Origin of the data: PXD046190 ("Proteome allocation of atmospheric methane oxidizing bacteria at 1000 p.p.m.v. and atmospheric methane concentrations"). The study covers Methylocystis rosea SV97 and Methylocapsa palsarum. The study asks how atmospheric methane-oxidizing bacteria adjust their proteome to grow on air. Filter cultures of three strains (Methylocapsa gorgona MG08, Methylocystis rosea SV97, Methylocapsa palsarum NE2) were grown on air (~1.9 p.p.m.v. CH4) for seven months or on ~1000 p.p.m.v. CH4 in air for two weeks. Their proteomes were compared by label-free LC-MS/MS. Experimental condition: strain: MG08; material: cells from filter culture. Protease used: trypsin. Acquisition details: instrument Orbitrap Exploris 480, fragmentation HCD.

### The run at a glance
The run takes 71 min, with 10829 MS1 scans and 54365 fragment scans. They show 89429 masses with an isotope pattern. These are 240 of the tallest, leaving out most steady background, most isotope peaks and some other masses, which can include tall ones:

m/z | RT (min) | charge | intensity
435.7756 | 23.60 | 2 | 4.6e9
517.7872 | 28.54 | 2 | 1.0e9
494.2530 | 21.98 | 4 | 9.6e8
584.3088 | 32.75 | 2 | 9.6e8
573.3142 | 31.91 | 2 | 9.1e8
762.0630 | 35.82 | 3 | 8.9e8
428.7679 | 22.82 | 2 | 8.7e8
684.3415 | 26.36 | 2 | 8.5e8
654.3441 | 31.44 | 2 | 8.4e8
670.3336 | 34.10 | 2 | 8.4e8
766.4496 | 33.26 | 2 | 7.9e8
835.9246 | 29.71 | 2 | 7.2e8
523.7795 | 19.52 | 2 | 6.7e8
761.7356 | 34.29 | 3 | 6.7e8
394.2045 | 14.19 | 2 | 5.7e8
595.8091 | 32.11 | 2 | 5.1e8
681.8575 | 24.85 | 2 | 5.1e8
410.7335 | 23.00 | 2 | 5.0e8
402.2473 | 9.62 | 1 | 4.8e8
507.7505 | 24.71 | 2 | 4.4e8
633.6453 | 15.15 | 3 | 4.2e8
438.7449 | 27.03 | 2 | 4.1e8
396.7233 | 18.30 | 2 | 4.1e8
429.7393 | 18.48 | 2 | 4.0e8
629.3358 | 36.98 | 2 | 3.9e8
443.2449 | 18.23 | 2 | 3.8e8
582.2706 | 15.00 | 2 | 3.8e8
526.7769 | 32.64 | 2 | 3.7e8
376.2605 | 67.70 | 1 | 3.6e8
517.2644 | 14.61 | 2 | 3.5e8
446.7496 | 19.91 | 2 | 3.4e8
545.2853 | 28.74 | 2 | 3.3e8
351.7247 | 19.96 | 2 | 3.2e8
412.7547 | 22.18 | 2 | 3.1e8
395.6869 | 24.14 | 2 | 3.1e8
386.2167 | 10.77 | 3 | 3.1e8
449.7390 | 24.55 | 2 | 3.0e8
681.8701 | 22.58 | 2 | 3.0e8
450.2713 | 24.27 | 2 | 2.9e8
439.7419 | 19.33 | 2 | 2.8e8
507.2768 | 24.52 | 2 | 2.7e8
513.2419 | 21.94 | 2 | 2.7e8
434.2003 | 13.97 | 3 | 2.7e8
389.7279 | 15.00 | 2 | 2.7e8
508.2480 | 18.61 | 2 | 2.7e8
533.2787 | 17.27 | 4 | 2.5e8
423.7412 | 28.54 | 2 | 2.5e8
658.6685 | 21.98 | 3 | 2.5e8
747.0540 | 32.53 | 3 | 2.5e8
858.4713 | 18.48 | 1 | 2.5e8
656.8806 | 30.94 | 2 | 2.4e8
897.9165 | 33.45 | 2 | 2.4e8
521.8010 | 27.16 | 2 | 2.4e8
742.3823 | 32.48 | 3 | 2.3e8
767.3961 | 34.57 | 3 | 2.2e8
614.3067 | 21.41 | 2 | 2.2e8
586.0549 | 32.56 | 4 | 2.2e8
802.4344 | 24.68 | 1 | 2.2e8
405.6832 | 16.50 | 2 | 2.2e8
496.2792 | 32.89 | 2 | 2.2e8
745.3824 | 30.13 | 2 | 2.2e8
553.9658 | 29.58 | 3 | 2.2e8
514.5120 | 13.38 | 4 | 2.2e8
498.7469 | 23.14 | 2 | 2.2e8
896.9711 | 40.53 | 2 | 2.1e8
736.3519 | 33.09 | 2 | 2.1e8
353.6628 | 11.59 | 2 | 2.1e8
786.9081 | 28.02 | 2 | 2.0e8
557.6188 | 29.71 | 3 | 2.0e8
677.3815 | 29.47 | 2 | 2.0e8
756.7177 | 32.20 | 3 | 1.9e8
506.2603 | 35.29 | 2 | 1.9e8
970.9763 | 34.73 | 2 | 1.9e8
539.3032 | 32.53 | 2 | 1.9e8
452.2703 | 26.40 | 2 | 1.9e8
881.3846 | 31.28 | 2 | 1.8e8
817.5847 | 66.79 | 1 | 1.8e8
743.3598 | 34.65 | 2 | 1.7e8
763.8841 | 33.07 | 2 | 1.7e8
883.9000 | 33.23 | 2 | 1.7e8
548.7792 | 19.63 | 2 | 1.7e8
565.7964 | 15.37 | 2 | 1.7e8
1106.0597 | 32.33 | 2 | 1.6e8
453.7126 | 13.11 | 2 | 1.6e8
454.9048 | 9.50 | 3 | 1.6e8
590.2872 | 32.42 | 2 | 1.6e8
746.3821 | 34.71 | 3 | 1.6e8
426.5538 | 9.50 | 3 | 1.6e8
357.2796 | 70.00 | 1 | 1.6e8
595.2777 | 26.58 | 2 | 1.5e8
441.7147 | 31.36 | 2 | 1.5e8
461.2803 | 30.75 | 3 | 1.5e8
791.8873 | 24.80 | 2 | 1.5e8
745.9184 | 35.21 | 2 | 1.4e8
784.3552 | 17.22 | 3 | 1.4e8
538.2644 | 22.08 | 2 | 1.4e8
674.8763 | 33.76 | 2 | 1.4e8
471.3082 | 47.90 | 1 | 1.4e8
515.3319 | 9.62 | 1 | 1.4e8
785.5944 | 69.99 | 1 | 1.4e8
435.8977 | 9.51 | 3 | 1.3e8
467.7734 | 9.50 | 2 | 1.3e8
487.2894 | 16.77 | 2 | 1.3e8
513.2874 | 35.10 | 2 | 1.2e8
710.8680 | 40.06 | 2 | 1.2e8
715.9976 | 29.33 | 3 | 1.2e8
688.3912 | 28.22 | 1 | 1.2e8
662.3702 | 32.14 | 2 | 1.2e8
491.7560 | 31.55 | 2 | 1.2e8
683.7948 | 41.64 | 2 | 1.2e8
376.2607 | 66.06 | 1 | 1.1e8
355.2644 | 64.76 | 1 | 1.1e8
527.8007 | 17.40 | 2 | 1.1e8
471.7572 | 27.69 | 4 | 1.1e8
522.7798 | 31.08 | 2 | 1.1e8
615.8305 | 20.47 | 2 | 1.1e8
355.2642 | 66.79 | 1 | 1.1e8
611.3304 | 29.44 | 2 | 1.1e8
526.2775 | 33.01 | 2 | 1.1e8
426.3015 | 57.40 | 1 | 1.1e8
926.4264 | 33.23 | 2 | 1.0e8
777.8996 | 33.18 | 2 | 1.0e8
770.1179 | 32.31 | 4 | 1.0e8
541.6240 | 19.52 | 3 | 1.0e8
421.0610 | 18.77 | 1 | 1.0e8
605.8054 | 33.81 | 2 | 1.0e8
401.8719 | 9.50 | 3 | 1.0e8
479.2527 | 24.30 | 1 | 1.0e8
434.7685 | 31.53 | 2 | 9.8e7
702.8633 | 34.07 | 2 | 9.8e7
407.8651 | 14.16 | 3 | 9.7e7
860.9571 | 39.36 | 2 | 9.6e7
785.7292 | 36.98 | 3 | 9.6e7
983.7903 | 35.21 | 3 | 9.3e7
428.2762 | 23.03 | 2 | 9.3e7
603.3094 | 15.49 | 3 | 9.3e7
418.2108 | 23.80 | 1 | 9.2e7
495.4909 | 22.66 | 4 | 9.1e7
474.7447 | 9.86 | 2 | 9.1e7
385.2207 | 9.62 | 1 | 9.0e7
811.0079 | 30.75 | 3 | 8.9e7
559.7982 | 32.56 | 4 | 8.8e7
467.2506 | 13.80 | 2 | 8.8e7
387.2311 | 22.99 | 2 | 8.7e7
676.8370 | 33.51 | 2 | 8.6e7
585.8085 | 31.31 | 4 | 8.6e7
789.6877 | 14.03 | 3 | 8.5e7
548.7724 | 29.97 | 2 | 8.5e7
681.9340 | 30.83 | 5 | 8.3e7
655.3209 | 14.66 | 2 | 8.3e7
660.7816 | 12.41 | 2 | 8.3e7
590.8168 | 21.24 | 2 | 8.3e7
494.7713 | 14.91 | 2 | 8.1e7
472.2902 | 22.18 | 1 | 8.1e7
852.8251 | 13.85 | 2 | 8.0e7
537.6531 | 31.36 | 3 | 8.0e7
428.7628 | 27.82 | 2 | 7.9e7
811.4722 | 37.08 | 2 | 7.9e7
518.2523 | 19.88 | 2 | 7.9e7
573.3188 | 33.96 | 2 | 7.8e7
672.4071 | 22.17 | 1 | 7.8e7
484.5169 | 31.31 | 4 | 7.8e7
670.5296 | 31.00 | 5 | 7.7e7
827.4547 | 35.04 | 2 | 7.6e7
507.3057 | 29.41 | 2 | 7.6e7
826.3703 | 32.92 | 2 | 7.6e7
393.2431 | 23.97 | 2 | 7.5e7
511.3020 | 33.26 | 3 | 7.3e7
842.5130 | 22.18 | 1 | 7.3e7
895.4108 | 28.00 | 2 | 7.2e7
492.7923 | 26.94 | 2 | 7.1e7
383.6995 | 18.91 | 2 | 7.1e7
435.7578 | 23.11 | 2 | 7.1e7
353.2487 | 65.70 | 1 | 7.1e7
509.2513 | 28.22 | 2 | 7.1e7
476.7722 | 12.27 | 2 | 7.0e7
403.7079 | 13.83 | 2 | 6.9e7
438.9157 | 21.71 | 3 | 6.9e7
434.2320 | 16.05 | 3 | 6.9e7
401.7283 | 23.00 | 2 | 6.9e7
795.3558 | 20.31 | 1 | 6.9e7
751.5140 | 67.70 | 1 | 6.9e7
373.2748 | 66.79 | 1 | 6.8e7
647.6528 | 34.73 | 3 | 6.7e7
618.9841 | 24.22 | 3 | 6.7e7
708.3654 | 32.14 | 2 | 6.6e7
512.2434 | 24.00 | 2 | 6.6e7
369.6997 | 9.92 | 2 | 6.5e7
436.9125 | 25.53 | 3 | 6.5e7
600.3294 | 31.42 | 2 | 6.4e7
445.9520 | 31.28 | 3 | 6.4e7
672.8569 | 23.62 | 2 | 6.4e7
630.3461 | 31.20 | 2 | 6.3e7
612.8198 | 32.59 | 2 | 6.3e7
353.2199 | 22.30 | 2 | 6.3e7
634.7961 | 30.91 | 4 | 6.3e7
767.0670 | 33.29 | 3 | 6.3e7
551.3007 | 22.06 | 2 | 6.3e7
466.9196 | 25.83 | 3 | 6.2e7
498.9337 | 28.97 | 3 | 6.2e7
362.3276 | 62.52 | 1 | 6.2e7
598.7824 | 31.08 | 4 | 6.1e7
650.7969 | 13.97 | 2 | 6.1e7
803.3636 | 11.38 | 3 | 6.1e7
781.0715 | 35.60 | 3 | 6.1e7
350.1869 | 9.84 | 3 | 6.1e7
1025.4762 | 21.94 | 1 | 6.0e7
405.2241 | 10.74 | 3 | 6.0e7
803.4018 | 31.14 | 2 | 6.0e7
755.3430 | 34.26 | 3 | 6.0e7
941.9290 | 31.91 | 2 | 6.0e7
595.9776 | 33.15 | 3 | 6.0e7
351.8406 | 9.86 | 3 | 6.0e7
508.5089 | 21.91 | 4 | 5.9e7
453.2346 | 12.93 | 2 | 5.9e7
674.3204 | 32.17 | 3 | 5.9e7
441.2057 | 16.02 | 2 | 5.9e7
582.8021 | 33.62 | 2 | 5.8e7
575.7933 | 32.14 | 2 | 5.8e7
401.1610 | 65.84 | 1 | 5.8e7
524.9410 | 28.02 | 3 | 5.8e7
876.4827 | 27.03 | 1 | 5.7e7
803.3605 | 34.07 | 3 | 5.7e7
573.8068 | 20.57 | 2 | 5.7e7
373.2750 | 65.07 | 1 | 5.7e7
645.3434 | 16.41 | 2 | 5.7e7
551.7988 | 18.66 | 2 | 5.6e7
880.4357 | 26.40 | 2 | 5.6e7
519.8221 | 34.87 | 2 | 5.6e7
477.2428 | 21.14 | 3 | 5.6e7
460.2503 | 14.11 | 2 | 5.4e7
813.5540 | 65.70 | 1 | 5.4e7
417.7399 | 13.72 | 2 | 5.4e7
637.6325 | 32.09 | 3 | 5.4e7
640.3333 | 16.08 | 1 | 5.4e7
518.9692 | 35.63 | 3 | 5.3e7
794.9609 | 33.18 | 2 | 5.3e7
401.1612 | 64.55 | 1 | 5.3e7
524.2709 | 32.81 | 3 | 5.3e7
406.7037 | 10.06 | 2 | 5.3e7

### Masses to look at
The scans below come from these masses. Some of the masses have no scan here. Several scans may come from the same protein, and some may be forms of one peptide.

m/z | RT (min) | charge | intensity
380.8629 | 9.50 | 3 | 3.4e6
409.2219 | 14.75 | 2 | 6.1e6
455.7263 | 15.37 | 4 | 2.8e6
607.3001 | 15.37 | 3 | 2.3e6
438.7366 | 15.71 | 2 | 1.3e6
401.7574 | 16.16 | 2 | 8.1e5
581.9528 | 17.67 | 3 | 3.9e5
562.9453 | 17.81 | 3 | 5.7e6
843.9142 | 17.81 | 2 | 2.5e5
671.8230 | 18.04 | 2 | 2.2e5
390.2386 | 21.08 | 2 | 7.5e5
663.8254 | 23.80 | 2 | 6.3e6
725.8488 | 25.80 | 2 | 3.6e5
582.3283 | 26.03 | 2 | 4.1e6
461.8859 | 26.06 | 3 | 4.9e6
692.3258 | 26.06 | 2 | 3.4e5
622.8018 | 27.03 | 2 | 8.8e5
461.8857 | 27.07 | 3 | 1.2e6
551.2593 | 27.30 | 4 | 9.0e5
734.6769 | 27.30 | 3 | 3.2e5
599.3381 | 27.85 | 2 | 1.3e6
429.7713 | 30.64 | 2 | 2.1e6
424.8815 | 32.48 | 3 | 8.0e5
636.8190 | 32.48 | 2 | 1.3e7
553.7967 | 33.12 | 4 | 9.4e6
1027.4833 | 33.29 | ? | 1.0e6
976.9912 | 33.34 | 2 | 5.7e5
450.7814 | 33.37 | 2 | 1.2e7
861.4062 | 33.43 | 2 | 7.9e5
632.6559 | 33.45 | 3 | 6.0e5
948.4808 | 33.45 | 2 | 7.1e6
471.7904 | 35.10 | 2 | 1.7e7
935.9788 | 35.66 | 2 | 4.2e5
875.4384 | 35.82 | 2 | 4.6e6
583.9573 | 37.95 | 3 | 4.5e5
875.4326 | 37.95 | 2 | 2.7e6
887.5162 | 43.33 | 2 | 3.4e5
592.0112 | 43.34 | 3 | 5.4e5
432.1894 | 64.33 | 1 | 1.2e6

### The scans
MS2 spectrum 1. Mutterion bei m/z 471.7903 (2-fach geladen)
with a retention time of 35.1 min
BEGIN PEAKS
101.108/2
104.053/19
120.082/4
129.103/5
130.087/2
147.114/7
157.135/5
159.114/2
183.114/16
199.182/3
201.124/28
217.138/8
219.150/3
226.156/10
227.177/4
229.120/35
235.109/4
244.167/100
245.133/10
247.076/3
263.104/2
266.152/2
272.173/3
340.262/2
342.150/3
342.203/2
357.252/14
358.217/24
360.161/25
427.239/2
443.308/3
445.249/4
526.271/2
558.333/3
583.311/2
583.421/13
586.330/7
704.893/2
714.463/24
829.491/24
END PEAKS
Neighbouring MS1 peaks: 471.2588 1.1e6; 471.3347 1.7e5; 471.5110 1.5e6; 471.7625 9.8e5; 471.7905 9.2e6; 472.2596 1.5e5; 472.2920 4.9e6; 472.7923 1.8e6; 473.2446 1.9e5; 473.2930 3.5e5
What each peak is: [(147.114, "y1"), (244.167, "y2"), (357.252, "y3"), (583.421, "y5"), (714.463, "y6"), (829.491, "y7"), (229.120, "b2"), (360.161, "b3"), (586.330, "b5"), (129.103, "y1-H2O"), (130.087, "y1-NH3"), (226.156, "y2-H2O"), (342.150, "b3-H2O"), (201.124, "a2"), (558.333, "a5"), (199.182, "int IL-CO"), (217.138, "int MI-CO"), (227.177, "int IL"), (245.133, "int MI"), (247.076, "int DM"), (340.262, "int ILI"), (358.217, "int MIL"), (101.108, "immonium K"), (104.053, "immonium M")]
Putative peptide: LDMILIPK, probability 99%
From: Beta-methylmalyl-CoA/L-malyl-CoA lyase (SAMN05444581_10182, A0A1I3VTP8)

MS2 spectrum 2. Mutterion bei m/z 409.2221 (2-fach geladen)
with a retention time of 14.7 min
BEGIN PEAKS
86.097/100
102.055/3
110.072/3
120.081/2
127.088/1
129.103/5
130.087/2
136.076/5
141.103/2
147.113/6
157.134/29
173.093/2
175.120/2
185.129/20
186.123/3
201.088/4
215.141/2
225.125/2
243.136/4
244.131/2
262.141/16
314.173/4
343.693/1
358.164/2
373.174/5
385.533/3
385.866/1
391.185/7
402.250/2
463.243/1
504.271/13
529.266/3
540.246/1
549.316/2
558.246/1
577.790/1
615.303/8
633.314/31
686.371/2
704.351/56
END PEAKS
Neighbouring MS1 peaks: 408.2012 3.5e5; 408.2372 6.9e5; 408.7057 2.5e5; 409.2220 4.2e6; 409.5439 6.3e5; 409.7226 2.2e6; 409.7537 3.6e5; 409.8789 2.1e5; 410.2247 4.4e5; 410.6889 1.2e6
What each peak is: [(147.113, "y1"), (262.141, "y2"), (391.185, "y3"), (504.271, "y4"), (633.314, "y5"), (704.351, "y6"), (185.129, "b2"), (314.173, "b3"), (129.103, "y1-H2O"), (130.087, "y1-NH3"), (244.131, "y2-H2O"), (373.174, "y3-H2O"), (615.303, "y5-H2O"), (157.134, "a2"), (173.093, "int AE-CO"), (201.088, "int AE"), (215.141, "int EL-CO"), (225.125, "int EL-H2O"), (243.136, "int EL"), (358.164, "int LED"), (86.097, "immonium L/I"), (102.055, "immonium E")]
Putative peptide: IAELEDK, probability 99%
From: Transcription elongation factor GreA (greA, A0A1I3W6C9)

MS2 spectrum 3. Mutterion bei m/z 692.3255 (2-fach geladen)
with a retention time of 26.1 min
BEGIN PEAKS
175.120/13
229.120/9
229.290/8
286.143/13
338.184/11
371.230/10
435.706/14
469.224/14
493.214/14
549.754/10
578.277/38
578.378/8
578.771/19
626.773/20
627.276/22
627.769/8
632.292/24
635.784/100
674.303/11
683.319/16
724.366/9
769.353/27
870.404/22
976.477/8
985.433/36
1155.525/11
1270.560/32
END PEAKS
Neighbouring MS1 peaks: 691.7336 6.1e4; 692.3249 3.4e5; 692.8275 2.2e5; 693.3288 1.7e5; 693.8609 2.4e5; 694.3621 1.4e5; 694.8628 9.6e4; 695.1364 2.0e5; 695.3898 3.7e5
What each peak is: [(175.120, "y1"), (338.184, "y2"), (632.292, "y4"), (769.353, "y5"), (870.404, "y6"), (435.706, "y6++"), (985.433, "y7"), (493.214, "y7++"), (549.754, "y8++"), (1155.525, "y9"), (578.277, "y9++"), (1270.560, "y10"), (635.784, "y10++"), (229.120, "b2"), (286.143, "b3"), (626.773, "y10-H2O++"), (627.276, "y10-NH3++"), (683.319, "prec-H2O++")]
Putative peptide: IN(+0.98)GLDTHFM(+15.99)YR, probability 95%
From: Beta-methylmalyl-CoA/L-malyl-CoA lyase (SAMN05444581_10182, A0A1I3VTP8)

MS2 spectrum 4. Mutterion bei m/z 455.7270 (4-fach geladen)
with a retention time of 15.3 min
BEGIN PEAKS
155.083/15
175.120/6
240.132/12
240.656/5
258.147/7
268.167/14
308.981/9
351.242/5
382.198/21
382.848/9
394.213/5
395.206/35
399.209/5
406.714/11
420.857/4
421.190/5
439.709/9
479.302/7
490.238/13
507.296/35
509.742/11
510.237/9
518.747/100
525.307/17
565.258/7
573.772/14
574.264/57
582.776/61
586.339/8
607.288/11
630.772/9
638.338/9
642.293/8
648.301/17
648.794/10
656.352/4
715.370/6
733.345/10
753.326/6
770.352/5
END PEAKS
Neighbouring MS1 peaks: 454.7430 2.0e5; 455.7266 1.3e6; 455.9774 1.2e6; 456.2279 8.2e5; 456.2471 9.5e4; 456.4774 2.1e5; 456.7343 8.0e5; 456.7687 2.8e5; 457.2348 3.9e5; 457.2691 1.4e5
What each peak is: nothing assigned
Putative peptide: not identified

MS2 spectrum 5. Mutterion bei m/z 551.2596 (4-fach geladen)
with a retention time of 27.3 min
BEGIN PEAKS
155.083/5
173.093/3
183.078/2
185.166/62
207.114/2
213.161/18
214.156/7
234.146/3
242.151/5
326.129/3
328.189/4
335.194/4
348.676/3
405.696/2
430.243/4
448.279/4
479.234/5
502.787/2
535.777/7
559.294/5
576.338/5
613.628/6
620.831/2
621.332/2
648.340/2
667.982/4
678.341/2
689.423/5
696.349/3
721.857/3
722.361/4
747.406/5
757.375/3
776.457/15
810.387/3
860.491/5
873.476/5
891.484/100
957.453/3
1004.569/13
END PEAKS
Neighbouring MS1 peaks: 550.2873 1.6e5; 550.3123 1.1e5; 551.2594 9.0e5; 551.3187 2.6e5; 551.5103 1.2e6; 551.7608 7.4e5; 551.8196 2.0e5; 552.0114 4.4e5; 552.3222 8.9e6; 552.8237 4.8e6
What each peak is: [(430.243, "y4"), (559.294, "y5"), (696.349, "y6"), (348.676, "y6++"), (810.387, "y7"), (405.696, "y7++"), (957.453, "y8"), (479.234, "y8++"), (535.777, "y9++"), (620.831, "y11++"), (678.341, "y12++"), (721.857, "y13++"), (757.375, "y14++"), (613.628, "y17+++"), (667.982, "y18+++"), (207.114, "y4-NH3++"), (183.078, "b2-H2O"), (173.093, "a2"), (621.332, "y11++ isotope"), (722.361, "y13++ isotope")]
Putative peptide: EAYGMHASN(+0.98)GILFNHEGPTR, probability 98%
From: GDP-mannose 4,6-dehydratase (gmd, A0A1I3XIP6)

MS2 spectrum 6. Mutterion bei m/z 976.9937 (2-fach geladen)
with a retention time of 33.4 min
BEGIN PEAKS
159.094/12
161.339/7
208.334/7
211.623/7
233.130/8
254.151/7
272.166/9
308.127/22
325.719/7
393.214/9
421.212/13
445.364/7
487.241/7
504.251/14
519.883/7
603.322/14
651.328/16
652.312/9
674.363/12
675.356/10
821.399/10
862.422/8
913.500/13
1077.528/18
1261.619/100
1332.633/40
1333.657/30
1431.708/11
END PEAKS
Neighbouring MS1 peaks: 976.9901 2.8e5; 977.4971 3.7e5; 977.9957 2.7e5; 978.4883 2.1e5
What each peak is: [(651.328, "y6"), (1077.528, "y10"), (1261.619, "y12"), (1332.633, "y13"), (1431.708, "y14"), (308.127, "b3"), (421.212, "b4"), (504.251, "b5-H2O"), (603.322, "b6-H2O"), (674.363, "b7-H2O"), (393.214, "a4")]
Putative peptide: SYGLTVAPSPSELGATM(+15.99)AK(+57.02), probability 15%; SYGLTVAPSPSE(+57.02)LGATM(+15.99)AK, probability 10%
Too few site-determining ions to place the modification firmly.
From: Succinate--CoA ligase [ADP-forming] subunit alpha (sucD, A0A1I3VVX0), if the peptide is right

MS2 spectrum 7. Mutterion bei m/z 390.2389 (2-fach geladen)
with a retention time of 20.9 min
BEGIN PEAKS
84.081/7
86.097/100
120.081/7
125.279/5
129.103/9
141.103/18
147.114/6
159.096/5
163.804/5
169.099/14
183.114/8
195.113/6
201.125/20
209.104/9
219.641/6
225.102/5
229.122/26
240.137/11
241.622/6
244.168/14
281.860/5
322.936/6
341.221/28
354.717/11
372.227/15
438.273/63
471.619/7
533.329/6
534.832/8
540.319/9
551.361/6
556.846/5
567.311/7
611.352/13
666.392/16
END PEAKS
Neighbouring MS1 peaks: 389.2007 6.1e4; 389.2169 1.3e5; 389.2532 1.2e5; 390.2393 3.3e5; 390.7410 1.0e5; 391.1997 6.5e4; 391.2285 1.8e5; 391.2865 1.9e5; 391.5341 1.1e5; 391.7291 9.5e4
What each peak is: [(147.114, "y1"), (244.168, "y2"), (341.221, "y3"), (438.273, "y4"), (219.641, "y4++"), (551.361, "y5"), (666.392, "y6"), (229.122, "b2"), (129.103, "y1-H2O"), (201.125, "a2"), (195.113, "int PP"), (84.081, "immonium K-NH3"), (86.097, "immonium L/I")]
Putative peptide: LDLPPPK, probability 45%; IDLPPPK, probability 45%
I/L variants: identical fragment masses.
From: Uncharacterized protein (SAMN05444581_104170, A0A1I3XYB7)

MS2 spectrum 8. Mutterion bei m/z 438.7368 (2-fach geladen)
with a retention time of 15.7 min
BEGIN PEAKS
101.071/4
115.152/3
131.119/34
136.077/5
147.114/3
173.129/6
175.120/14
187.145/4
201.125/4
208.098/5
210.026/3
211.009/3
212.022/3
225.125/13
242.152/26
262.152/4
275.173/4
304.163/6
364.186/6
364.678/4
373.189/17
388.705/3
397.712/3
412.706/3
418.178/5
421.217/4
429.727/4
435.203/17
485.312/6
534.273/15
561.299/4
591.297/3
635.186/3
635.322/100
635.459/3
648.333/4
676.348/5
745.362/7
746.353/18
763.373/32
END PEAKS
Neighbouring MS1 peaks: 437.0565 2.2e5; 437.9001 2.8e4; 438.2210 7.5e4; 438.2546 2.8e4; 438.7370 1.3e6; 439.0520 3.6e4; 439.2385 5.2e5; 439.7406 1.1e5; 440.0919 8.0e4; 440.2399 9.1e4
What each peak is: [(175.120, "y1"), (304.163, "y2"), (435.203, "y3"), (534.273, "y4"), (635.322, "y5"), (242.152, "b2"), (418.178, "y3-NH3"), (746.353, "y6-NH3"), (373.189, "y6-H2O++"), (225.125, "b2-NH3"), (429.727, "prec-H2O++"), (173.129, "int TV-CO"), (201.125, "int TV"), (101.071, "immonium Q")]
Putative peptide: LQTVMER, probability 99%
From: ATP-dependent protease ATPase subunit HslU (hslU, A0A1I3VY93)

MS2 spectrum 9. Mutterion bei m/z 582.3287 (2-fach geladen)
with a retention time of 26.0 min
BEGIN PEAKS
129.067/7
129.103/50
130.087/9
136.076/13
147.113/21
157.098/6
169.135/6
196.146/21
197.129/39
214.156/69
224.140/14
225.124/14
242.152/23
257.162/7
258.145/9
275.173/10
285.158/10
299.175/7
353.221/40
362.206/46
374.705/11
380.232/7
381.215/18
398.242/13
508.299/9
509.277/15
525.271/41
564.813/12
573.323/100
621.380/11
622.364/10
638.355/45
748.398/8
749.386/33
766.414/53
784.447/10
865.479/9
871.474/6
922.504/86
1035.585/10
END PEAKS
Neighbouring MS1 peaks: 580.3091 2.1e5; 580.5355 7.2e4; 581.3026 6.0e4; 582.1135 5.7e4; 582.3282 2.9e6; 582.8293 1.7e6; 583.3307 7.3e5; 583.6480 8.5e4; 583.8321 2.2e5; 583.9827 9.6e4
What each peak is: [(147.113, "y1"), (275.173, "y2"), (362.206, "y3"), (525.271, "y4"), (638.355, "y5"), (766.414, "y6"), (865.479, "y7"), (922.504, "y8"), (1035.585, "y9"), (242.152, "b2"), (299.175, "b3"), (398.242, "b4"), (129.103, "y1-H2O"), (130.087, "y1-NH3"), (257.162, "y2-H2O"), (258.145, "y2-NH3"), (748.398, "y6-H2O"), (749.386, "y6-NH3"), (374.705, "y6-H2O++"), (224.140, "b2-H2O"), (225.124, "b2-NH3"), (380.232, "b4-H2O"), (381.215, "b4-NH3"), (509.277, "b5-NH3"), (621.380, "b6-H2O"), (622.364, "b6-NH3"), (784.447, "b7-H2O"), (871.474, "b8-H2O"), (214.156, "a2"), (573.323, "prec-H2O++"), (157.098, "int GV"), (285.158, "int GVQ"), (136.076, "immonium Y")]
Putative peptide: QLGVQLYSQK, probability 99%
From: Bacterioferritin (bfr, A0A3G8M880, Methylocystis rosea)

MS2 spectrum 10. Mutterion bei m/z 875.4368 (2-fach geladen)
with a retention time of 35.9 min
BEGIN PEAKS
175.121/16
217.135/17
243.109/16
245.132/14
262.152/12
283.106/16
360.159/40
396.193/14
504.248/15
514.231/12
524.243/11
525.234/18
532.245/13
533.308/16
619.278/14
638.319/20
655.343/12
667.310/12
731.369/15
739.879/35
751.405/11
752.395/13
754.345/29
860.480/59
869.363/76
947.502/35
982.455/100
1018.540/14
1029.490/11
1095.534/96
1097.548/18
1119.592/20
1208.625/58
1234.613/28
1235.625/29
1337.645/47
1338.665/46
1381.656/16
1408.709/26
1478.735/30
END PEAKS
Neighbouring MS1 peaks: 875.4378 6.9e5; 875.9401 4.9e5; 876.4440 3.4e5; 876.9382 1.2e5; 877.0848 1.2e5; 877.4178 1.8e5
What each peak is: [(175.121, "y1"), (533.308, "y5"), (860.480, "y8"), (947.502, "y9"), (1018.540, "y10"), (1119.592, "y11"), (1234.613, "y12"), (1478.735, "y14"), (739.879, "y14++"), (731.369, "y14-NH3++"), (360.159, "int PFD"), (532.245, "int PFDTA"), (619.278, "int PFDTAS"), (1235.625, "y12 isotope")]
Putative peptide: N(+0.98)GVPFDTASPMVTSGIR, probability 65%; NGVPFDTASPMVTSGIR isolated at M+1, probability 25%
Either deamidation, or the instrument picked a heavier isotope.
From: Serine hydroxymethyltransferase (glyA, A0A1I3W5L3)

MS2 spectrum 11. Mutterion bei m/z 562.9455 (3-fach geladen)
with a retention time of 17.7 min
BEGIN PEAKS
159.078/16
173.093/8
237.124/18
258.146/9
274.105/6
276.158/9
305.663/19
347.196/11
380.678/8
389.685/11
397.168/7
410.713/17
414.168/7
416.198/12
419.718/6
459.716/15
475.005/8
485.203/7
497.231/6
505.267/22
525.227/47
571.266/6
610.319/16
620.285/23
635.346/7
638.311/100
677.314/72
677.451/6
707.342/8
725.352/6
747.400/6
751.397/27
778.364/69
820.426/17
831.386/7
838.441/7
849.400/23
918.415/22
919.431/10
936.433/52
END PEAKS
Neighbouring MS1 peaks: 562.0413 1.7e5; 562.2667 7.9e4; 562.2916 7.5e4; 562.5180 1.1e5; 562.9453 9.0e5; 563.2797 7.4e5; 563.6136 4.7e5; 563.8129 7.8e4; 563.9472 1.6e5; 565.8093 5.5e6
What each peak is: [(276.158, "y2"), (347.196, "y3"), (505.267, "y5"), (677.314, "y7"), (778.364, "y8"), (389.685, "y8++"), (849.400, "y9"), (936.433, "y10"), (397.168, "b4"), (525.227, "b6"), (638.311, "b7"), (751.397, "b8"), (419.718, "b9++"), (258.146, "y2-H2O"), (380.678, "y8-H2O++"), (831.386, "y9-H2O"), (416.198, "y9-H2O++"), (918.415, "y10-H2O"), (459.716, "y10-H2O++"), (820.426, "b9-H2O"), (410.713, "b9-H2O++"), (497.231, "a6"), (610.319, "a7"), (159.078, "int SA"), (173.093, "int AT"), (274.105, "int TGD")]
Putative peptide: MGHAGAIISATGDSAAEK, probability 99%
From: Succinate--CoA ligase [ADP-forming] subunit alpha (sucD, A0A1I3VVX0)

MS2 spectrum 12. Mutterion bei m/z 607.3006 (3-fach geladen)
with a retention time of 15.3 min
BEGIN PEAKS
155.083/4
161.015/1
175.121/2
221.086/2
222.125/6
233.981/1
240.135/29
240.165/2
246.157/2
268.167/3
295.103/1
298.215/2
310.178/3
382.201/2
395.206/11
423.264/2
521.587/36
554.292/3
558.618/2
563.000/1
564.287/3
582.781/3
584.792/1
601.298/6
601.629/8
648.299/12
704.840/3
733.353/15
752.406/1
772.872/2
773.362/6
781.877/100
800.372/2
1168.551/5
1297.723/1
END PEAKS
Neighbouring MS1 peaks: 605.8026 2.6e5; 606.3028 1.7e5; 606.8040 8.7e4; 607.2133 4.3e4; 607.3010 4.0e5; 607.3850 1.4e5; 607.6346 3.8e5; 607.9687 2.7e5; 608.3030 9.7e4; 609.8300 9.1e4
What each peak is: [(175.121, "y1"), (395.206, "y3"), (382.201, "y6++"), (582.781, "y10++"), (648.299, "y11++"), (704.840, "y12++"), (733.353, "y13++"), (781.877, "y14++"), (521.587, "y14+++"), (564.287, "y15+++"), (772.872, "y14-H2O++"), (773.362, "y14-NH3++"), (240.135, "b2-H2O"), (601.298, "prec-H2O+++"), (601.629, "prec-NH3+++"), (155.083, "int PG"), (268.167, "int PGI")]
Putative peptide: EKPGIMAGTD(+57.02)RPDYGR, probability 55%; EKPGIM(+57.02)AGTDRPDYGR, probability 10%
Too few site-determining ions to place the modification firmly.
From: K(+)-insensitive pyrophosphate-energized proton pump (hppA, A0ABX6EN50, Methylocystis rosea), if the peptide is right

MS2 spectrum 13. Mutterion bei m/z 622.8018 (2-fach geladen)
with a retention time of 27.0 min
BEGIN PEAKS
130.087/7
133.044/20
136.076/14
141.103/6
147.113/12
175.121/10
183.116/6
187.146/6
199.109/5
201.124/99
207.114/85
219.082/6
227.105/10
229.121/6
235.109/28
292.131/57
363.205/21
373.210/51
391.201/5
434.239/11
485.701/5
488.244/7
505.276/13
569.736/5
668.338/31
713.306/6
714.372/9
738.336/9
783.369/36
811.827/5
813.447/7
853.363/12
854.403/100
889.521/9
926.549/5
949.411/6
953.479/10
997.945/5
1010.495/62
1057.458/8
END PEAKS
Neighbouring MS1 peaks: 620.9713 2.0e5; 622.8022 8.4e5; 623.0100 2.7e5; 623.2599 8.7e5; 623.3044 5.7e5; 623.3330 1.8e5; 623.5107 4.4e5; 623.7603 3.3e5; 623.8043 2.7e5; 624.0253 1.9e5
What each peak is: [(175.121, "y1"), (363.205, "y3"), (434.239, "y4"), (505.276, "y5"), (668.338, "y6"), (783.369, "y7"), (854.403, "y8"), (953.479, "y9"), (1010.495, "y10"), (235.109, "b2"), (292.131, "b3"), (391.201, "b4"), (207.114, "a2"), (136.076, "immonium Y")]
Putative peptide: SFGVADYAASTR, probability 99%
From: Beta-methylmalyl-CoA/L-malyl-CoA lyase (SAMN05444581_10182, A0A1I3VTP8)

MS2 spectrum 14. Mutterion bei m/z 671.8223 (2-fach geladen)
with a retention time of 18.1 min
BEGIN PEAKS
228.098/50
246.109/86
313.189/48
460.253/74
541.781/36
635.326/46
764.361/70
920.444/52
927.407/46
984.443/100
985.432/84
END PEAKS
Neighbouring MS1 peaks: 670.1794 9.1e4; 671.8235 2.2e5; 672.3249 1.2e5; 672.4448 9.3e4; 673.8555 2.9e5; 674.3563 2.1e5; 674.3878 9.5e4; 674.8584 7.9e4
What each peak is: [(635.326, "y6"), (764.361, "y7"), (927.407, "y8"), (984.443, "y9"), (246.109, "b3"), (920.444, "y9-CH4SO"), (228.098, "b3-H2O")]
Putative peptide: SGTLGYEAAAQM(+15.99)K, probability 90%
From: Succinate--CoA ligase [ADP-forming] subunit alpha (sucD, A0A1I3VVX0)

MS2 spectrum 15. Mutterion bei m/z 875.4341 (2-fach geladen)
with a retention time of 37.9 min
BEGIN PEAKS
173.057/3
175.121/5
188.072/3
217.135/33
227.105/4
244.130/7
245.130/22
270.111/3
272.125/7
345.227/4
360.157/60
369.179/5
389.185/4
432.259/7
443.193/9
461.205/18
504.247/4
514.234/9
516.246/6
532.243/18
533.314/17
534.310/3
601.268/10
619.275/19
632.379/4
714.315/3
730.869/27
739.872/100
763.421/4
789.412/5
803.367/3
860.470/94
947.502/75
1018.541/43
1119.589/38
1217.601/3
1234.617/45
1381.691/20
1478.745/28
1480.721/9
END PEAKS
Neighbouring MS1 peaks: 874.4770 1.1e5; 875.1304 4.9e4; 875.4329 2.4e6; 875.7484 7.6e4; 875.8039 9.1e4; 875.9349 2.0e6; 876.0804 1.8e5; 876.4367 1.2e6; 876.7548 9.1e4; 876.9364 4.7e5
What each peak is: [(175.121, "y1"), (345.227, "y3"), (432.259, "y4"), (533.314, "y5"), (632.379, "y6"), (763.421, "y7"), (860.470, "y8"), (947.502, "y9"), (1018.541, "y10"), (1119.589, "y11"), (1234.617, "y12"), (1381.691, "y13"), (1478.745, "y14"), (739.872, "y14++"), (789.412, "y15++"), (173.057, "b2"), (272.125, "b3"), (369.179, "b4"), (516.246, "b5"), (803.367, "b8"), (1217.601, "y12-NH3"), (730.869, "y14-H2O++"), (714.315, "b7-H2O"), (244.130, "a3"), (217.135, "int PF-CO"), (245.130, "int PF"), (360.157, "int PFD"), (461.205, "int PFDT"), (532.243, "int PFDTA"), (619.275, "int PFDTAS")]
Putative peptide: N(+0.98)GVPFDTASPMVTSGIR, probability 98%
From: Serine hydroxymethyltransferase (glyA, A0A1I3W5L3)

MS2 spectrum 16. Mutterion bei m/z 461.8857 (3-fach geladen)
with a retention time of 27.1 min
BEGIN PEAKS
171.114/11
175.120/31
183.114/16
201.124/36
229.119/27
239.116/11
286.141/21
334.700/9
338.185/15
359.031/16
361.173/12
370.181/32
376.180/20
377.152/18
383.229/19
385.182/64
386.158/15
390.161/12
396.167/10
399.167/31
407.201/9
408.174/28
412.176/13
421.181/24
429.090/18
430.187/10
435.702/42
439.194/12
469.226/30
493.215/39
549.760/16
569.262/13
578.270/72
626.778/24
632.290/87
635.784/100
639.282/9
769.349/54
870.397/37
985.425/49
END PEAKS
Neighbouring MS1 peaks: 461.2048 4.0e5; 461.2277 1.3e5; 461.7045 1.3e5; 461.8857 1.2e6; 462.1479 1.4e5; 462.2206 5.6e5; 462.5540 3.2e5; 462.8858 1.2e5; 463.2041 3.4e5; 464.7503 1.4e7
Same neutral mass as scan 3, in a different charge state. Recurring here: that scan's y5, y6, y6++, y7, y7++, y8++, y9++ and y10++.
What each peak is: [(175.120, "y1"), (338.185, "y2"), (632.290, "y4"), (769.349, "y5"), (385.182, "y5++"), (870.397, "y6"), (435.702, "y6++"), (985.425, "y7"), (493.215, "y7++"), (549.760, "y8++"), (578.270, "y9++"), (635.784, "y10++"), (229.119, "b2"), (286.141, "b3"), (569.262, "y9-H2O++"), (626.778, "y10-H2O++"), (201.124, "a2"), (171.114, "int GL"), (239.116, "int TH")]
Putative peptide: IN(+0.98)GLDTHFM(+15.99)YR, probability 98%
From: Beta-methylmalyl-CoA/L-malyl-CoA lyase (SAMN05444581_10182, A0A1I3VTP8)

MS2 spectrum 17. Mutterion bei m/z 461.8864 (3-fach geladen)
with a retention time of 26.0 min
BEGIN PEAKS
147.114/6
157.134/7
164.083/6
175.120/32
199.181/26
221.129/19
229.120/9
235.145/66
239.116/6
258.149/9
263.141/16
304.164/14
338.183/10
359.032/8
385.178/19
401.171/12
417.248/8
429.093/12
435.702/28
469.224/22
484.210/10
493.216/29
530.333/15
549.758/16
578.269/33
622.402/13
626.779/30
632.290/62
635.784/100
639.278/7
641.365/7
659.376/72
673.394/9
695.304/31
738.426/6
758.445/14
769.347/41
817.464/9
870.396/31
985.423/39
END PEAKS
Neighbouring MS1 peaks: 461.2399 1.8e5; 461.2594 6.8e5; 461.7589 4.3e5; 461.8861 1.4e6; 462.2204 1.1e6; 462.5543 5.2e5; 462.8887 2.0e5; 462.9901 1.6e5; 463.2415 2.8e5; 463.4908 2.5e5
The same neutral mass as scan 3, at another charge and at about the same time. The peaks in common include scan 3's y5, y6, y6++, y7, y7++, y8++, y9++ and y10++.
What each peak is: [(175.120, "y1"), (338.183, "y2"), (632.290, "y4"), (769.347, "y5"), (385.178, "y5++"), (870.396, "y6"), (435.702, "y6++"), (985.423, "y7"), (493.216, "y7++"), (549.758, "y8++"), (578.269, "y9++"), (635.784, "y10++"), (229.120, "b2"), (484.210, "y7-H2O++"), (626.779, "y10-H2O++"), (258.149, "a3"), (239.116, "int TH"), (401.171, "int N(+0.98)GLD")]
Putative peptide: IN(+0.98)GLDTHFM(+15.99)YR, probability 98%
From: Beta-methylmalyl-CoA/L-malyl-CoA lyase (SAMN05444581_10182, A0A1I3VTP8)

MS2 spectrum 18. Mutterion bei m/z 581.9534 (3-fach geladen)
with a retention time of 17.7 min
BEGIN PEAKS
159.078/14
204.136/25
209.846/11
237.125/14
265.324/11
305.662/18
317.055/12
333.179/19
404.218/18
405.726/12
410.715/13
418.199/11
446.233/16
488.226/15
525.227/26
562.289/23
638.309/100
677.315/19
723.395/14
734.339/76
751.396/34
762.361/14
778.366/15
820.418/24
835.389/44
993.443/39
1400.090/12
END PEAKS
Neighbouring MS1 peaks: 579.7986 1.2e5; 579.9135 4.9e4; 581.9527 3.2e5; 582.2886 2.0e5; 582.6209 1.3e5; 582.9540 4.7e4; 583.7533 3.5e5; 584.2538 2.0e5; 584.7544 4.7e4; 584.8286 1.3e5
What each peak is: [(333.179, "y2"), (404.218, "y3"), (562.289, "y5"), (677.315, "y6"), (734.339, "y7"), (835.389, "y8"), (418.199, "y8++"), (993.443, "y10"), (525.227, "b6"), (638.309, "b7"), (751.396, "b8"), (488.226, "y10-H2O++"), (820.418, "b9-H2O"), (410.715, "b9-H2O++"), (446.233, "b10-H2O++"), (159.078, "int SA")]
Putative peptide: MGHAGAIISATGDSAAE(+57.02)K, probability 45%; MGHAGAIISATGDSAAEK(+57.02), probability 30%
Too few site-determining ions to place the modification firmly.
From: Succinate--CoA ligase [ADP-forming] subunit alpha (sucD, A0A1I3VVX0), if the peptide is right

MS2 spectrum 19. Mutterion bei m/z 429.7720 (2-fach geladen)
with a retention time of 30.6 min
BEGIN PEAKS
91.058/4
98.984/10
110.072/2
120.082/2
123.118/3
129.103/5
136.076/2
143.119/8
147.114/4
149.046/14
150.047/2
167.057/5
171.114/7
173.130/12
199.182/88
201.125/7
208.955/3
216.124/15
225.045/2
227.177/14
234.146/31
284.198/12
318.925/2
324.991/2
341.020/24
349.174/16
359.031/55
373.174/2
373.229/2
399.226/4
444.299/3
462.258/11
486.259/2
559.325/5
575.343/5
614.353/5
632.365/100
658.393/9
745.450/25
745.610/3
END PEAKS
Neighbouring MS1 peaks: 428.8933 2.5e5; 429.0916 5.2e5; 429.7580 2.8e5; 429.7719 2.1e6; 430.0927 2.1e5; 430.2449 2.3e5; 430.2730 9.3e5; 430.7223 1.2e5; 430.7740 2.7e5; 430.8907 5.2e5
What each peak is: [(147.114, "y1"), (234.146, "y2"), (349.174, "y3"), (462.258, "y4"), (575.343, "y5"), (632.365, "y6"), (745.450, "y7"), (373.229, "y7++"), (227.177, "b2"), (284.198, "b3"), (129.103, "y1-H2O"), (614.353, "y6-H2O"), (199.182, "a2"), (143.119, "int IG-CO"), (171.114, "int IG"), (399.226, "int GLLD")]
Putative peptide: IIGLLDSK, probability 99%
From: Septum site-determining protein MinD (SAMN05444581_1037, A0A1I3XCS9)

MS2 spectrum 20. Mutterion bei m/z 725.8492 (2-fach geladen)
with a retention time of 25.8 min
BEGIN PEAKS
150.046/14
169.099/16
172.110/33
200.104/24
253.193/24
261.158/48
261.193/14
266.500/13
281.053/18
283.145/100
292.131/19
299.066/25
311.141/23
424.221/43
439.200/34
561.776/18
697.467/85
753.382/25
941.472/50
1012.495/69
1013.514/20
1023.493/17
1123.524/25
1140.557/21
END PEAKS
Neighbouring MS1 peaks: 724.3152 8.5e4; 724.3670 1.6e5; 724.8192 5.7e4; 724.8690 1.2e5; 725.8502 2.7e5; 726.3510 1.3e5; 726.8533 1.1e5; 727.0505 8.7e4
What each peak is: nothing assigned
Putative peptide: not identified

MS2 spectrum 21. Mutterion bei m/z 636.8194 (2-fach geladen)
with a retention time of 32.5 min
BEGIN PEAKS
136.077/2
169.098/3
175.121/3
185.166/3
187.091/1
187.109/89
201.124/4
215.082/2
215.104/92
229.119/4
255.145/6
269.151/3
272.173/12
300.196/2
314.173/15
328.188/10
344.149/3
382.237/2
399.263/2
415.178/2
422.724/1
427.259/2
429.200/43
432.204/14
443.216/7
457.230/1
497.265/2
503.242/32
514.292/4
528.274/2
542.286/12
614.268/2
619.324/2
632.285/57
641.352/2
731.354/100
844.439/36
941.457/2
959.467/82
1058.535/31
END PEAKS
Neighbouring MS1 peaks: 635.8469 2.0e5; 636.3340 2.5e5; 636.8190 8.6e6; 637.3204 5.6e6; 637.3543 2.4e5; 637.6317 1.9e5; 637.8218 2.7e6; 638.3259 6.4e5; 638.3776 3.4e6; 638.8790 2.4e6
What each peak is: [(175.121, "y1"), (272.173, "y2"), (432.204, "y3"), (503.242, "y4"), (632.285, "y5"), (731.354, "y6"), (844.439, "y7"), (422.724, "y7++"), (959.467, "y8"), (1058.535, "y9"), (215.104, "b2"), (314.173, "b3"), (429.200, "b4"), (542.286, "b5"), (641.352, "b6"), (255.145, "y2-NH3"), (415.178, "y3-NH3"), (941.457, "y8-H2O"), (187.109, "a2"), (514.292, "a5"), (201.124, "int DI-CO"), (229.119, "int DI"), (328.188, "int VDI"), (427.259, "int VVDI"), (457.230, "int DIVE")]
Putative peptide: DVVDIVEAC(+57.02)PR, probability 99%
From: Beta-methylmalyl-CoA/L-malyl-CoA lyase (SAMN05444581_10182, A0A1I3VTP8)

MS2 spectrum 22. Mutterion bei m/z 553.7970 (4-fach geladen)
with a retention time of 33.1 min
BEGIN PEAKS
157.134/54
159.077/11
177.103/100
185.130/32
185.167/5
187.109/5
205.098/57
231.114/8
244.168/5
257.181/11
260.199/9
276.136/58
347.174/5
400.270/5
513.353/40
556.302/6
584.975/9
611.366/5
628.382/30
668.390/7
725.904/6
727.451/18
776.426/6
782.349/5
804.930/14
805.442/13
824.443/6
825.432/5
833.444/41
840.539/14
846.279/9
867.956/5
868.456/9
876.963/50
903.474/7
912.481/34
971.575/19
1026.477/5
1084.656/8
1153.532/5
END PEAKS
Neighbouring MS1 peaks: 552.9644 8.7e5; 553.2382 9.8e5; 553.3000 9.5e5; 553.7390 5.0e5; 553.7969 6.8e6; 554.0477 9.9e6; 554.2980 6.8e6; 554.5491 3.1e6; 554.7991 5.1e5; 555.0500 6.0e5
What each peak is: [(244.168, "y2"), (400.270, "y3"), (513.353, "y4"), (257.181, "y4++"), (628.382, "y5"), (727.451, "y6"), (840.539, "y7"), (971.575, "y8"), (1084.656, "y9"), (611.366, "y10++"), (668.390, "y11++"), (725.904, "y12++"), (776.426, "y13++"), (804.930, "y14++"), (833.444, "y15++"), (876.963, "y16++"), (584.975, "y16+++"), (912.481, "y17++"), (205.098, "b2"), (276.136, "b3"), (824.443, "y15-H2O++"), (867.956, "y16-H2O++"), (868.456, "y16-NH3++"), (903.474, "y17-H2O++"), (177.103, "a2"), (157.134, "int AI-CO"), (159.077, "int AS"), (185.130, "int AI")]
Putative peptide: GFAIASGGTDNHLMLVDLRPK, probability 99%
From: Serine hydroxymethyltransferase (glyA, A0A1I3W5L3)

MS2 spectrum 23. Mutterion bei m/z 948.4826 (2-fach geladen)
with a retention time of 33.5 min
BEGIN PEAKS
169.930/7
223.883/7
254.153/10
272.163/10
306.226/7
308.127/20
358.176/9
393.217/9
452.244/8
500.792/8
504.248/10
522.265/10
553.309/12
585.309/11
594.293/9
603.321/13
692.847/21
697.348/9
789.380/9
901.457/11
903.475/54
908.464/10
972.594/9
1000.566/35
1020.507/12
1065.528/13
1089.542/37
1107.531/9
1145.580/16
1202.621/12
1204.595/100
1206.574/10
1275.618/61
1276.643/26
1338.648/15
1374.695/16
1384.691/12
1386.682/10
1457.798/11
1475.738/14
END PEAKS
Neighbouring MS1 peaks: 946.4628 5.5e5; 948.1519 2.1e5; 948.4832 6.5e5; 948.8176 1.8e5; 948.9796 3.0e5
What each peak is: [(594.293, "y6"), (1020.507, "y10"), (1107.531, "y11"), (1204.595, "y12"), (1275.618, "y13"), (1374.695, "y14"), (1475.738, "y15"), (308.127, "b3"), (522.265, "b5"), (1089.542, "y11-H2O"), (504.248, "b5-H2O"), (603.321, "b6-H2O"), (254.153, "int GLT-H2O"), (272.163, "int GLT")]
Putative peptide: SYGLTVAPSPSELGATM(+15.99)AK, probability 90%
From: Succinate--CoA ligase [ADP-forming] subunit alpha (sucD, A0A1I3VVX0)

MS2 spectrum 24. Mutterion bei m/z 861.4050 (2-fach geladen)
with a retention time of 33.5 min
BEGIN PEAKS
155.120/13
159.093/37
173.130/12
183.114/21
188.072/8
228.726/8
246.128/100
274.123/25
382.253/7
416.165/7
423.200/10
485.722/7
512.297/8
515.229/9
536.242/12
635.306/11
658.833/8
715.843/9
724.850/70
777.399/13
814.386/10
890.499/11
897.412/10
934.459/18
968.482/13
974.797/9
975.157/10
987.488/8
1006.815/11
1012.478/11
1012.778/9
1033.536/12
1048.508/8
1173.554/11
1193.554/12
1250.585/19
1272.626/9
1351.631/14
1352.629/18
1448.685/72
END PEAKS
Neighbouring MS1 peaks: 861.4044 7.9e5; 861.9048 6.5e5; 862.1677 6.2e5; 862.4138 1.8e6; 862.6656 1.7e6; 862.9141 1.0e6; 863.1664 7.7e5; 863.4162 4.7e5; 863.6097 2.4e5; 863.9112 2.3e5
What each peak is: [(536.242, "y4"), (635.306, "y5"), (934.459, "y8"), (1033.536, "y9"), (1193.554, "y10"), (1250.585, "y11"), (1351.631, "y12"), (1448.685, "y13"), (724.850, "y13++"), (274.123, "b2"), (715.843, "y13-H2O++"), (246.128, "a2"), (416.165, "int PTGC(+57.02)"), (515.229, "int PTGC(+57.02)V"), (1352.629, "y12 isotope")]
Putative peptide: C(+57.02)LPTGC(+57.02)VAEVVMEEK, probability 99%
From: Invasion protein IalB, involved in pathogenesis (SAMN05444581_103160, A0A1I3XI41)

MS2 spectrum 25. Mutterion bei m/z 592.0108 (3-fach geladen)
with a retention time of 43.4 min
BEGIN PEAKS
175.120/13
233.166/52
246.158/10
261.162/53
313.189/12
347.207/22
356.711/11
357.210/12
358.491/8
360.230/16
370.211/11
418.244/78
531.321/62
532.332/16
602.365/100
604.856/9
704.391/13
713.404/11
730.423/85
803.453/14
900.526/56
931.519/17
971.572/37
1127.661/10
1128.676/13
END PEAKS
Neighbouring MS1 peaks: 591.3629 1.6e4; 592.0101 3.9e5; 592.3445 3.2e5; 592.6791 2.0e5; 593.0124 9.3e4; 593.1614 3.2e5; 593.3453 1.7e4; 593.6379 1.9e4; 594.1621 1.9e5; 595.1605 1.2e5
What each peak is: [(175.120, "y1"), (246.158, "y2"), (347.207, "y3"), (418.244, "y4"), (602.365, "y6"), (730.423, "y7"), (900.526, "y9"), (971.572, "y10"), (1127.661, "y12"), (360.230, "b3"), (704.391, "b7"), (803.453, "b8"), (931.519, "b10"), (713.404, "y7-NH3"), (356.711, "y7-H2O++"), (604.856, "y13-H2O++"), (233.166, "int FI-CO"), (261.162, "int FI"), (313.189, "int LQA"), (370.211, "int AGLQ")]
Putative peptide: VFIMGVGVAGLQAIATAR, probability 99%
From: proton-translocating NAD(P)(+) transhydrogenase (F7D13_11055, A0ABX6EIP5, Methylocystis rosea)

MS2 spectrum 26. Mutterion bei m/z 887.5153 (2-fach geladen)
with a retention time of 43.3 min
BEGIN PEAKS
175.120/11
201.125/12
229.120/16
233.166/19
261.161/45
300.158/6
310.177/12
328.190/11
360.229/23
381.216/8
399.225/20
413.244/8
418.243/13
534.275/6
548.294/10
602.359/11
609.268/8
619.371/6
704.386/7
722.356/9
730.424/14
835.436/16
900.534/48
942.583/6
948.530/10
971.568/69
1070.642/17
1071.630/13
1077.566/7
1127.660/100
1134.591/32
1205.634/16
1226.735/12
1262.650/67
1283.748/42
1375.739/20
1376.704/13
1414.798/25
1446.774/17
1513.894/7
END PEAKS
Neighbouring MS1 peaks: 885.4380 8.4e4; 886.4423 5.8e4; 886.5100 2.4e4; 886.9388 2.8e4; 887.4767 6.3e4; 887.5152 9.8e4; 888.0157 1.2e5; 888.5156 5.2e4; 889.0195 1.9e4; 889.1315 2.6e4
The same neutral mass as scan 25, at another charge and at about the same time. Shared peaks include scan 25's b7, y1, y4, y6, y7, y9, y10 and y12.
What each peak is: [(175.120, "y1"), (418.243, "y4"), (602.359, "y6"), (730.424, "y7"), (900.534, "y9"), (971.568, "y10"), (1070.642, "y11"), (1127.660, "y12"), (1226.735, "y13"), (1283.748, "y14"), (1414.798, "y15"), (360.229, "b3"), (548.294, "b5"), (704.386, "b7"), (233.166, "int FI-CO"), (261.161, "int FI")]
Putative peptide: VFIMGVGVAGLQAIATAR, probability 90%
From: proton-translocating NAD(P)(+) transhydrogenase (F7D13_11055, A0ABX6EIP5, Methylocystis rosea)

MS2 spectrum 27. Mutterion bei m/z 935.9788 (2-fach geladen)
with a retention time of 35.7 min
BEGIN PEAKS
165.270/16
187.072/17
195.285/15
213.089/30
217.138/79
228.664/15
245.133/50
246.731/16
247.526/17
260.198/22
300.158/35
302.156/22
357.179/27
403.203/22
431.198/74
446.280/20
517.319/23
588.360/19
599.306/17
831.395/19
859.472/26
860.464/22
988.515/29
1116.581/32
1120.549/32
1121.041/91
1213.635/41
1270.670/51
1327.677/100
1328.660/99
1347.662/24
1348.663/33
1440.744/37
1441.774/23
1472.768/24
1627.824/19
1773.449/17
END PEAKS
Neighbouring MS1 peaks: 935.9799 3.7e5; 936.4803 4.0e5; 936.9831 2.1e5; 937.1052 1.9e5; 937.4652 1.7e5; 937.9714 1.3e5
What each peak is: [(260.198, "y2"), (446.280, "y3"), (517.319, "y4"), (588.360, "y5"), (859.472, "y8"), (988.515, "y9"), (1116.581, "y10"), (1213.635, "y11"), (1270.670, "y12"), (1327.677, "y13"), (1440.744, "y14"), (245.133, "b2"), (302.156, "b3"), (431.198, "b4"), (217.138, "a2"), (403.203, "a4"), (187.072, "int GE"), (300.158, "int IGE"), (357.179, "int GEIG")]
Putative peptide: MIGEIGGPQEAEAAAWIK, probability 99%
From: Succinate--CoA ligase [ADP-forming] subunit alpha (sucD, A0A1I3VVX0)

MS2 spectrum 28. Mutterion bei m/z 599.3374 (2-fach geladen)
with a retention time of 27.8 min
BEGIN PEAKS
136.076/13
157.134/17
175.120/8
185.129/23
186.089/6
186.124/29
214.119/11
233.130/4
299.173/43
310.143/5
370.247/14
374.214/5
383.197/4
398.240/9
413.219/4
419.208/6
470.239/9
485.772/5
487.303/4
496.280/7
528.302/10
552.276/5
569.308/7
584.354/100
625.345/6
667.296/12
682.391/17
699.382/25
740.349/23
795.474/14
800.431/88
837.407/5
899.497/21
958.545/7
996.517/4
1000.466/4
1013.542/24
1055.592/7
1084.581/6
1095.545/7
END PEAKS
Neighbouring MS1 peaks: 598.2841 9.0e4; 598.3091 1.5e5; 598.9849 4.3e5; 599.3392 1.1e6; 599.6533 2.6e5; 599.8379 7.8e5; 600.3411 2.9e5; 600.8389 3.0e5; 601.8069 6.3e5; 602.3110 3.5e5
What each peak is: [(175.120, "y1"), (374.214, "y3"), (487.303, "y4"), (584.354, "y5"), (699.382, "y6"), (800.431, "y7"), (899.497, "y8"), (1013.542, "y9"), (1084.581, "y10"), (185.129, "b2"), (299.173, "b3"), (398.240, "b4"), (996.517, "y9-NH3"), (157.134, "a2"), (370.247, "a4"), (186.089, "int AN"), (186.124, "int NV-CO"), (214.119, "int NV")]
Putative peptide: LANVTDPLAQR, probability 99%
From: histidine kinase (SAMN05444581_101389, A0A1I3W6J5)

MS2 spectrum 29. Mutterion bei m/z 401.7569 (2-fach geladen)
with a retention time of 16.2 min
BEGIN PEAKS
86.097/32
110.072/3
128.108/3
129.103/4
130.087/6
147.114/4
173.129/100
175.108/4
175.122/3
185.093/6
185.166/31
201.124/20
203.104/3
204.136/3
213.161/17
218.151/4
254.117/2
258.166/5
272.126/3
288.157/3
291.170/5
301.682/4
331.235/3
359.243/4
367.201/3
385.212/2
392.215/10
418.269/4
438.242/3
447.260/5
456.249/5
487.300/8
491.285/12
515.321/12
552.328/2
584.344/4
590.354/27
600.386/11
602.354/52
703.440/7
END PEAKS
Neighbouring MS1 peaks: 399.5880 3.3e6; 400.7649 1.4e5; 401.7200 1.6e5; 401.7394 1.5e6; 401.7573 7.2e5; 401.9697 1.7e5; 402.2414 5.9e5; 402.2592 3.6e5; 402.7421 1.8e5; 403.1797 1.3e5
What each peak is: [(147.114, "y1"), (204.136, "y2"), (291.170, "y3"), (392.215, "y4"), (491.285, "y5"), (590.354, "y6"), (703.440, "y7"), (213.161, "b2"), (129.103, "y1-H2O"), (130.087, "y1-NH3"), (185.166, "a2"), (288.157, "int VTS"), (86.097, "immonium L/I")]
Putative peptide: VLVVTSGK, probability 99%
From: Septum site-determining protein MinD (SAMN05444581_1037, A0A1I3XCS9)

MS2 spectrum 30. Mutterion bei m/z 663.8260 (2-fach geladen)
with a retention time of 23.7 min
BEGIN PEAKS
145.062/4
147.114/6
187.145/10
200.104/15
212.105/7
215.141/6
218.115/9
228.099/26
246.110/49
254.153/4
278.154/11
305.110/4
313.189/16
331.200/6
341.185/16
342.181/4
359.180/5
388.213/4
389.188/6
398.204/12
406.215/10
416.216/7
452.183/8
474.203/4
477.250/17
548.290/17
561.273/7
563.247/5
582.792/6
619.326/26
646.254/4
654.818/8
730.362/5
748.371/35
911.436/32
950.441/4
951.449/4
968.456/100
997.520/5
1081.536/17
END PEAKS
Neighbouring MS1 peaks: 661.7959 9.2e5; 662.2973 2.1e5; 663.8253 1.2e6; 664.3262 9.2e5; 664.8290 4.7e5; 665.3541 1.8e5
Compared with scan 14, the neutral mass is about 15.99 Da lighter. Shared peaks include scan 14's b3. Moved by the same mass: scan 14's y6 to 619.326, y7 to 748.371, y9 to 968.456.
What each peak is: [(147.114, "y1"), (278.154, "y2"), (406.215, "y3"), (477.250, "y4"), (548.290, "y5"), (619.326, "y6"), (748.371, "y7"), (911.436, "y8"), (968.456, "y9"), (1081.536, "y10"), (145.062, "b2"), (246.110, "b3"), (416.216, "b5"), (389.188, "y3-NH3"), (730.362, "y7-H2O"), (950.441, "y9-H2O"), (582.792, "y11-H2O++"), (228.099, "b3-H2O"), (341.185, "b4-H2O"), (398.204, "b5-H2O"), (561.273, "b6-H2O"), (218.115, "a3"), (654.818, "prec-H2O++"), (187.145, "int TL-CO"), (200.104, "int AQ"), (215.141, "int TL"), (342.181, "int AAAQ"), (951.449, "y9-H2O isotope")]
Putative peptide: SGTLGYEAAAQMK, probability 99%
From: Succinate--CoA ligase [ADP-forming] subunit alpha (sucD, A0A1I3VVX0)

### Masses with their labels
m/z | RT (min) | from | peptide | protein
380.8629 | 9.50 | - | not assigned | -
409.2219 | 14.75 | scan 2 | IAELEDK | greA
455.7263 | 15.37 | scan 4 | not assigned | -
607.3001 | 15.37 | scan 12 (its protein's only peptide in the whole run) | EKPGIMAGTD(+57.02)RPDYGR (uncertain) | hppA, if the peptide is right (rests on one peptide)
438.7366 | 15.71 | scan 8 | LQTVMER | hslU
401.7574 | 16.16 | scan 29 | VLVVTSGK | Septum site-determining protein MinD (A0A1I3XCS9)
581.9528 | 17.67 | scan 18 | MGHAGAIISATGDSAAE(+57.02)K (only a guess) | sucD, if the peptide is right
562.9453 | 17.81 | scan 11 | MGHAGAIISATGDSAAEK | sucD
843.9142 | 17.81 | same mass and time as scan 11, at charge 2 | MGHAGAIISATGDSAAEK | sucD
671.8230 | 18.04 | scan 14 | SGTLGYEAAAQM(+15.99)K | sucD
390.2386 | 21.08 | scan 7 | LDLPPPK (I or L uncertain) | Uncharacterized protein (A0A1I3XYB7)
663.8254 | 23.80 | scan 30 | SGTLGYEAAAQMK | sucD
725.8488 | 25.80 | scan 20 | not assigned | -
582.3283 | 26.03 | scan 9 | QLGVQLYSQK | bfr
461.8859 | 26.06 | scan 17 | IN(+0.98)GLDTHFM(+15.99)YR | Beta-methylmalyl-CoA/L-malyl-CoA lyase (A0A1I3VTP8)
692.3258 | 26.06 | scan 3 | IN(+0.98)GLDTHFM(+15.99)YR | Beta-methylmalyl-CoA/L-malyl-CoA lyase (A0A1I3VTP8)
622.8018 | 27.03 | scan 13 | SFGVADYAASTR | Beta-methylmalyl-CoA/L-malyl-CoA lyase (A0A1I3VTP8)
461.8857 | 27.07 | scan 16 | IN(+0.98)GLDTHFM(+15.99)YR | Beta-methylmalyl-CoA/L-malyl-CoA lyase (A0A1I3VTP8)
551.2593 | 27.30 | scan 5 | EAYGMHASN(+0.98)GILFNHEGPTR | gmd
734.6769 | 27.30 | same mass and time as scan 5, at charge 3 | EAYGMHASN(+0.98)GILFNHEGPTR | gmd
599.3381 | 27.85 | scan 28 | LANVTDPLAQR | histidine kinase (A0A1I3W6J5)
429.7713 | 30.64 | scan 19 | IIGLLDSK | Septum site-determining protein MinD (A0A1I3XCS9)
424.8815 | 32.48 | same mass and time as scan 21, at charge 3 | DVVDIVEAC(+57.02)PR | Beta-methylmalyl-CoA/L-malyl-CoA lyase (A0A1I3VTP8)
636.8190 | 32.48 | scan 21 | DVVDIVEAC(+57.02)PR | Beta-methylmalyl-CoA/L-malyl-CoA lyase (A0A1I3VTP8)
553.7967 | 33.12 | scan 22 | GFAIASGGTDNHLMLVDLRPK | glyA
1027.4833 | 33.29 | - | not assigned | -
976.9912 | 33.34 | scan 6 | SYGLTVAPSPSELGATM(+15.99)AK(+57.02) (only a guess) | sucD, if the peptide is right
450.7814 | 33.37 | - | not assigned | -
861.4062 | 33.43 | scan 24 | C(+57.02)LPTGC(+57.02)VAEVVMEEK | Invasion protein IalB, involved in pathogenesis (A0A1I3XI41)
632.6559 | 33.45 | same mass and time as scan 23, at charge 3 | SYGLTVAPSPSELGATM(+15.99)AK | sucD
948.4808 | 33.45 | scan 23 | SYGLTVAPSPSELGATM(+15.99)AK | sucD
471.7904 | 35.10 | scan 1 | LDMILIPK | Beta-methylmalyl-CoA/L-malyl-CoA lyase (A0A1I3VTP8)
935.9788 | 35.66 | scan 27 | MIGEIGGPQEAEAAAWIK | sucD
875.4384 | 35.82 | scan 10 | N(+0.98)GVPFDTASPMVTSGIR (uncertain) | glyA
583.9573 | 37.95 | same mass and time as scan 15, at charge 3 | N(+0.98)GVPFDTASPMVTSGIR | glyA
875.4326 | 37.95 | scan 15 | N(+0.98)GVPFDTASPMVTSGIR | glyA
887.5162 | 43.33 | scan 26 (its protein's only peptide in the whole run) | VFIMGVGVAGLQAIATAR | proton-translocating NAD(P)(+) transhydrogenase (A0ABX6EIP5) (rests on one peptide)
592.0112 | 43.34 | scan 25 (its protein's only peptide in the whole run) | VFIMGVGVAGLQAIATAR | proton-translocating NAD(P)(+) transhydrogenase (A0ABX6EIP5) (rests on one peptide)
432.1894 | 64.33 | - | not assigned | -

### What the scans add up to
- Scans 1, 3, 13, 16, 17 and 21: 4 peptides of Beta-methylmalyl-CoA/L-malyl-CoA lyase (SAMN05444581_10182, A0A1I3VTP8). These scans cover residues 77-106 and 162-173 of its 325 residues.
- Scans 10, 15 and 22: 2 peptides of Serine hydroxymethyltransferase (glyA, A0A1I3W5L3). These scans cover residues 318-338 and 359-375 of its 434 residues.
- Scans 11, 14, 23, 27 and 30: 4 peptides of Succinate--CoA ligase [ADP-forming] subunit alpha (sucD, A0A1I3VVX0). These scans cover residues 158-170, 210-227, 249-266 and 272-290 of its 298 residues. Scans 6 and 18 may belong here too.
- Scans 19 and 29: 2 peptides of Septum site-determining protein MinD (SAMN05444581_1037, A0A1I3XCS9). These scans cover residues 4-11 and 155-162 of its 271 residues.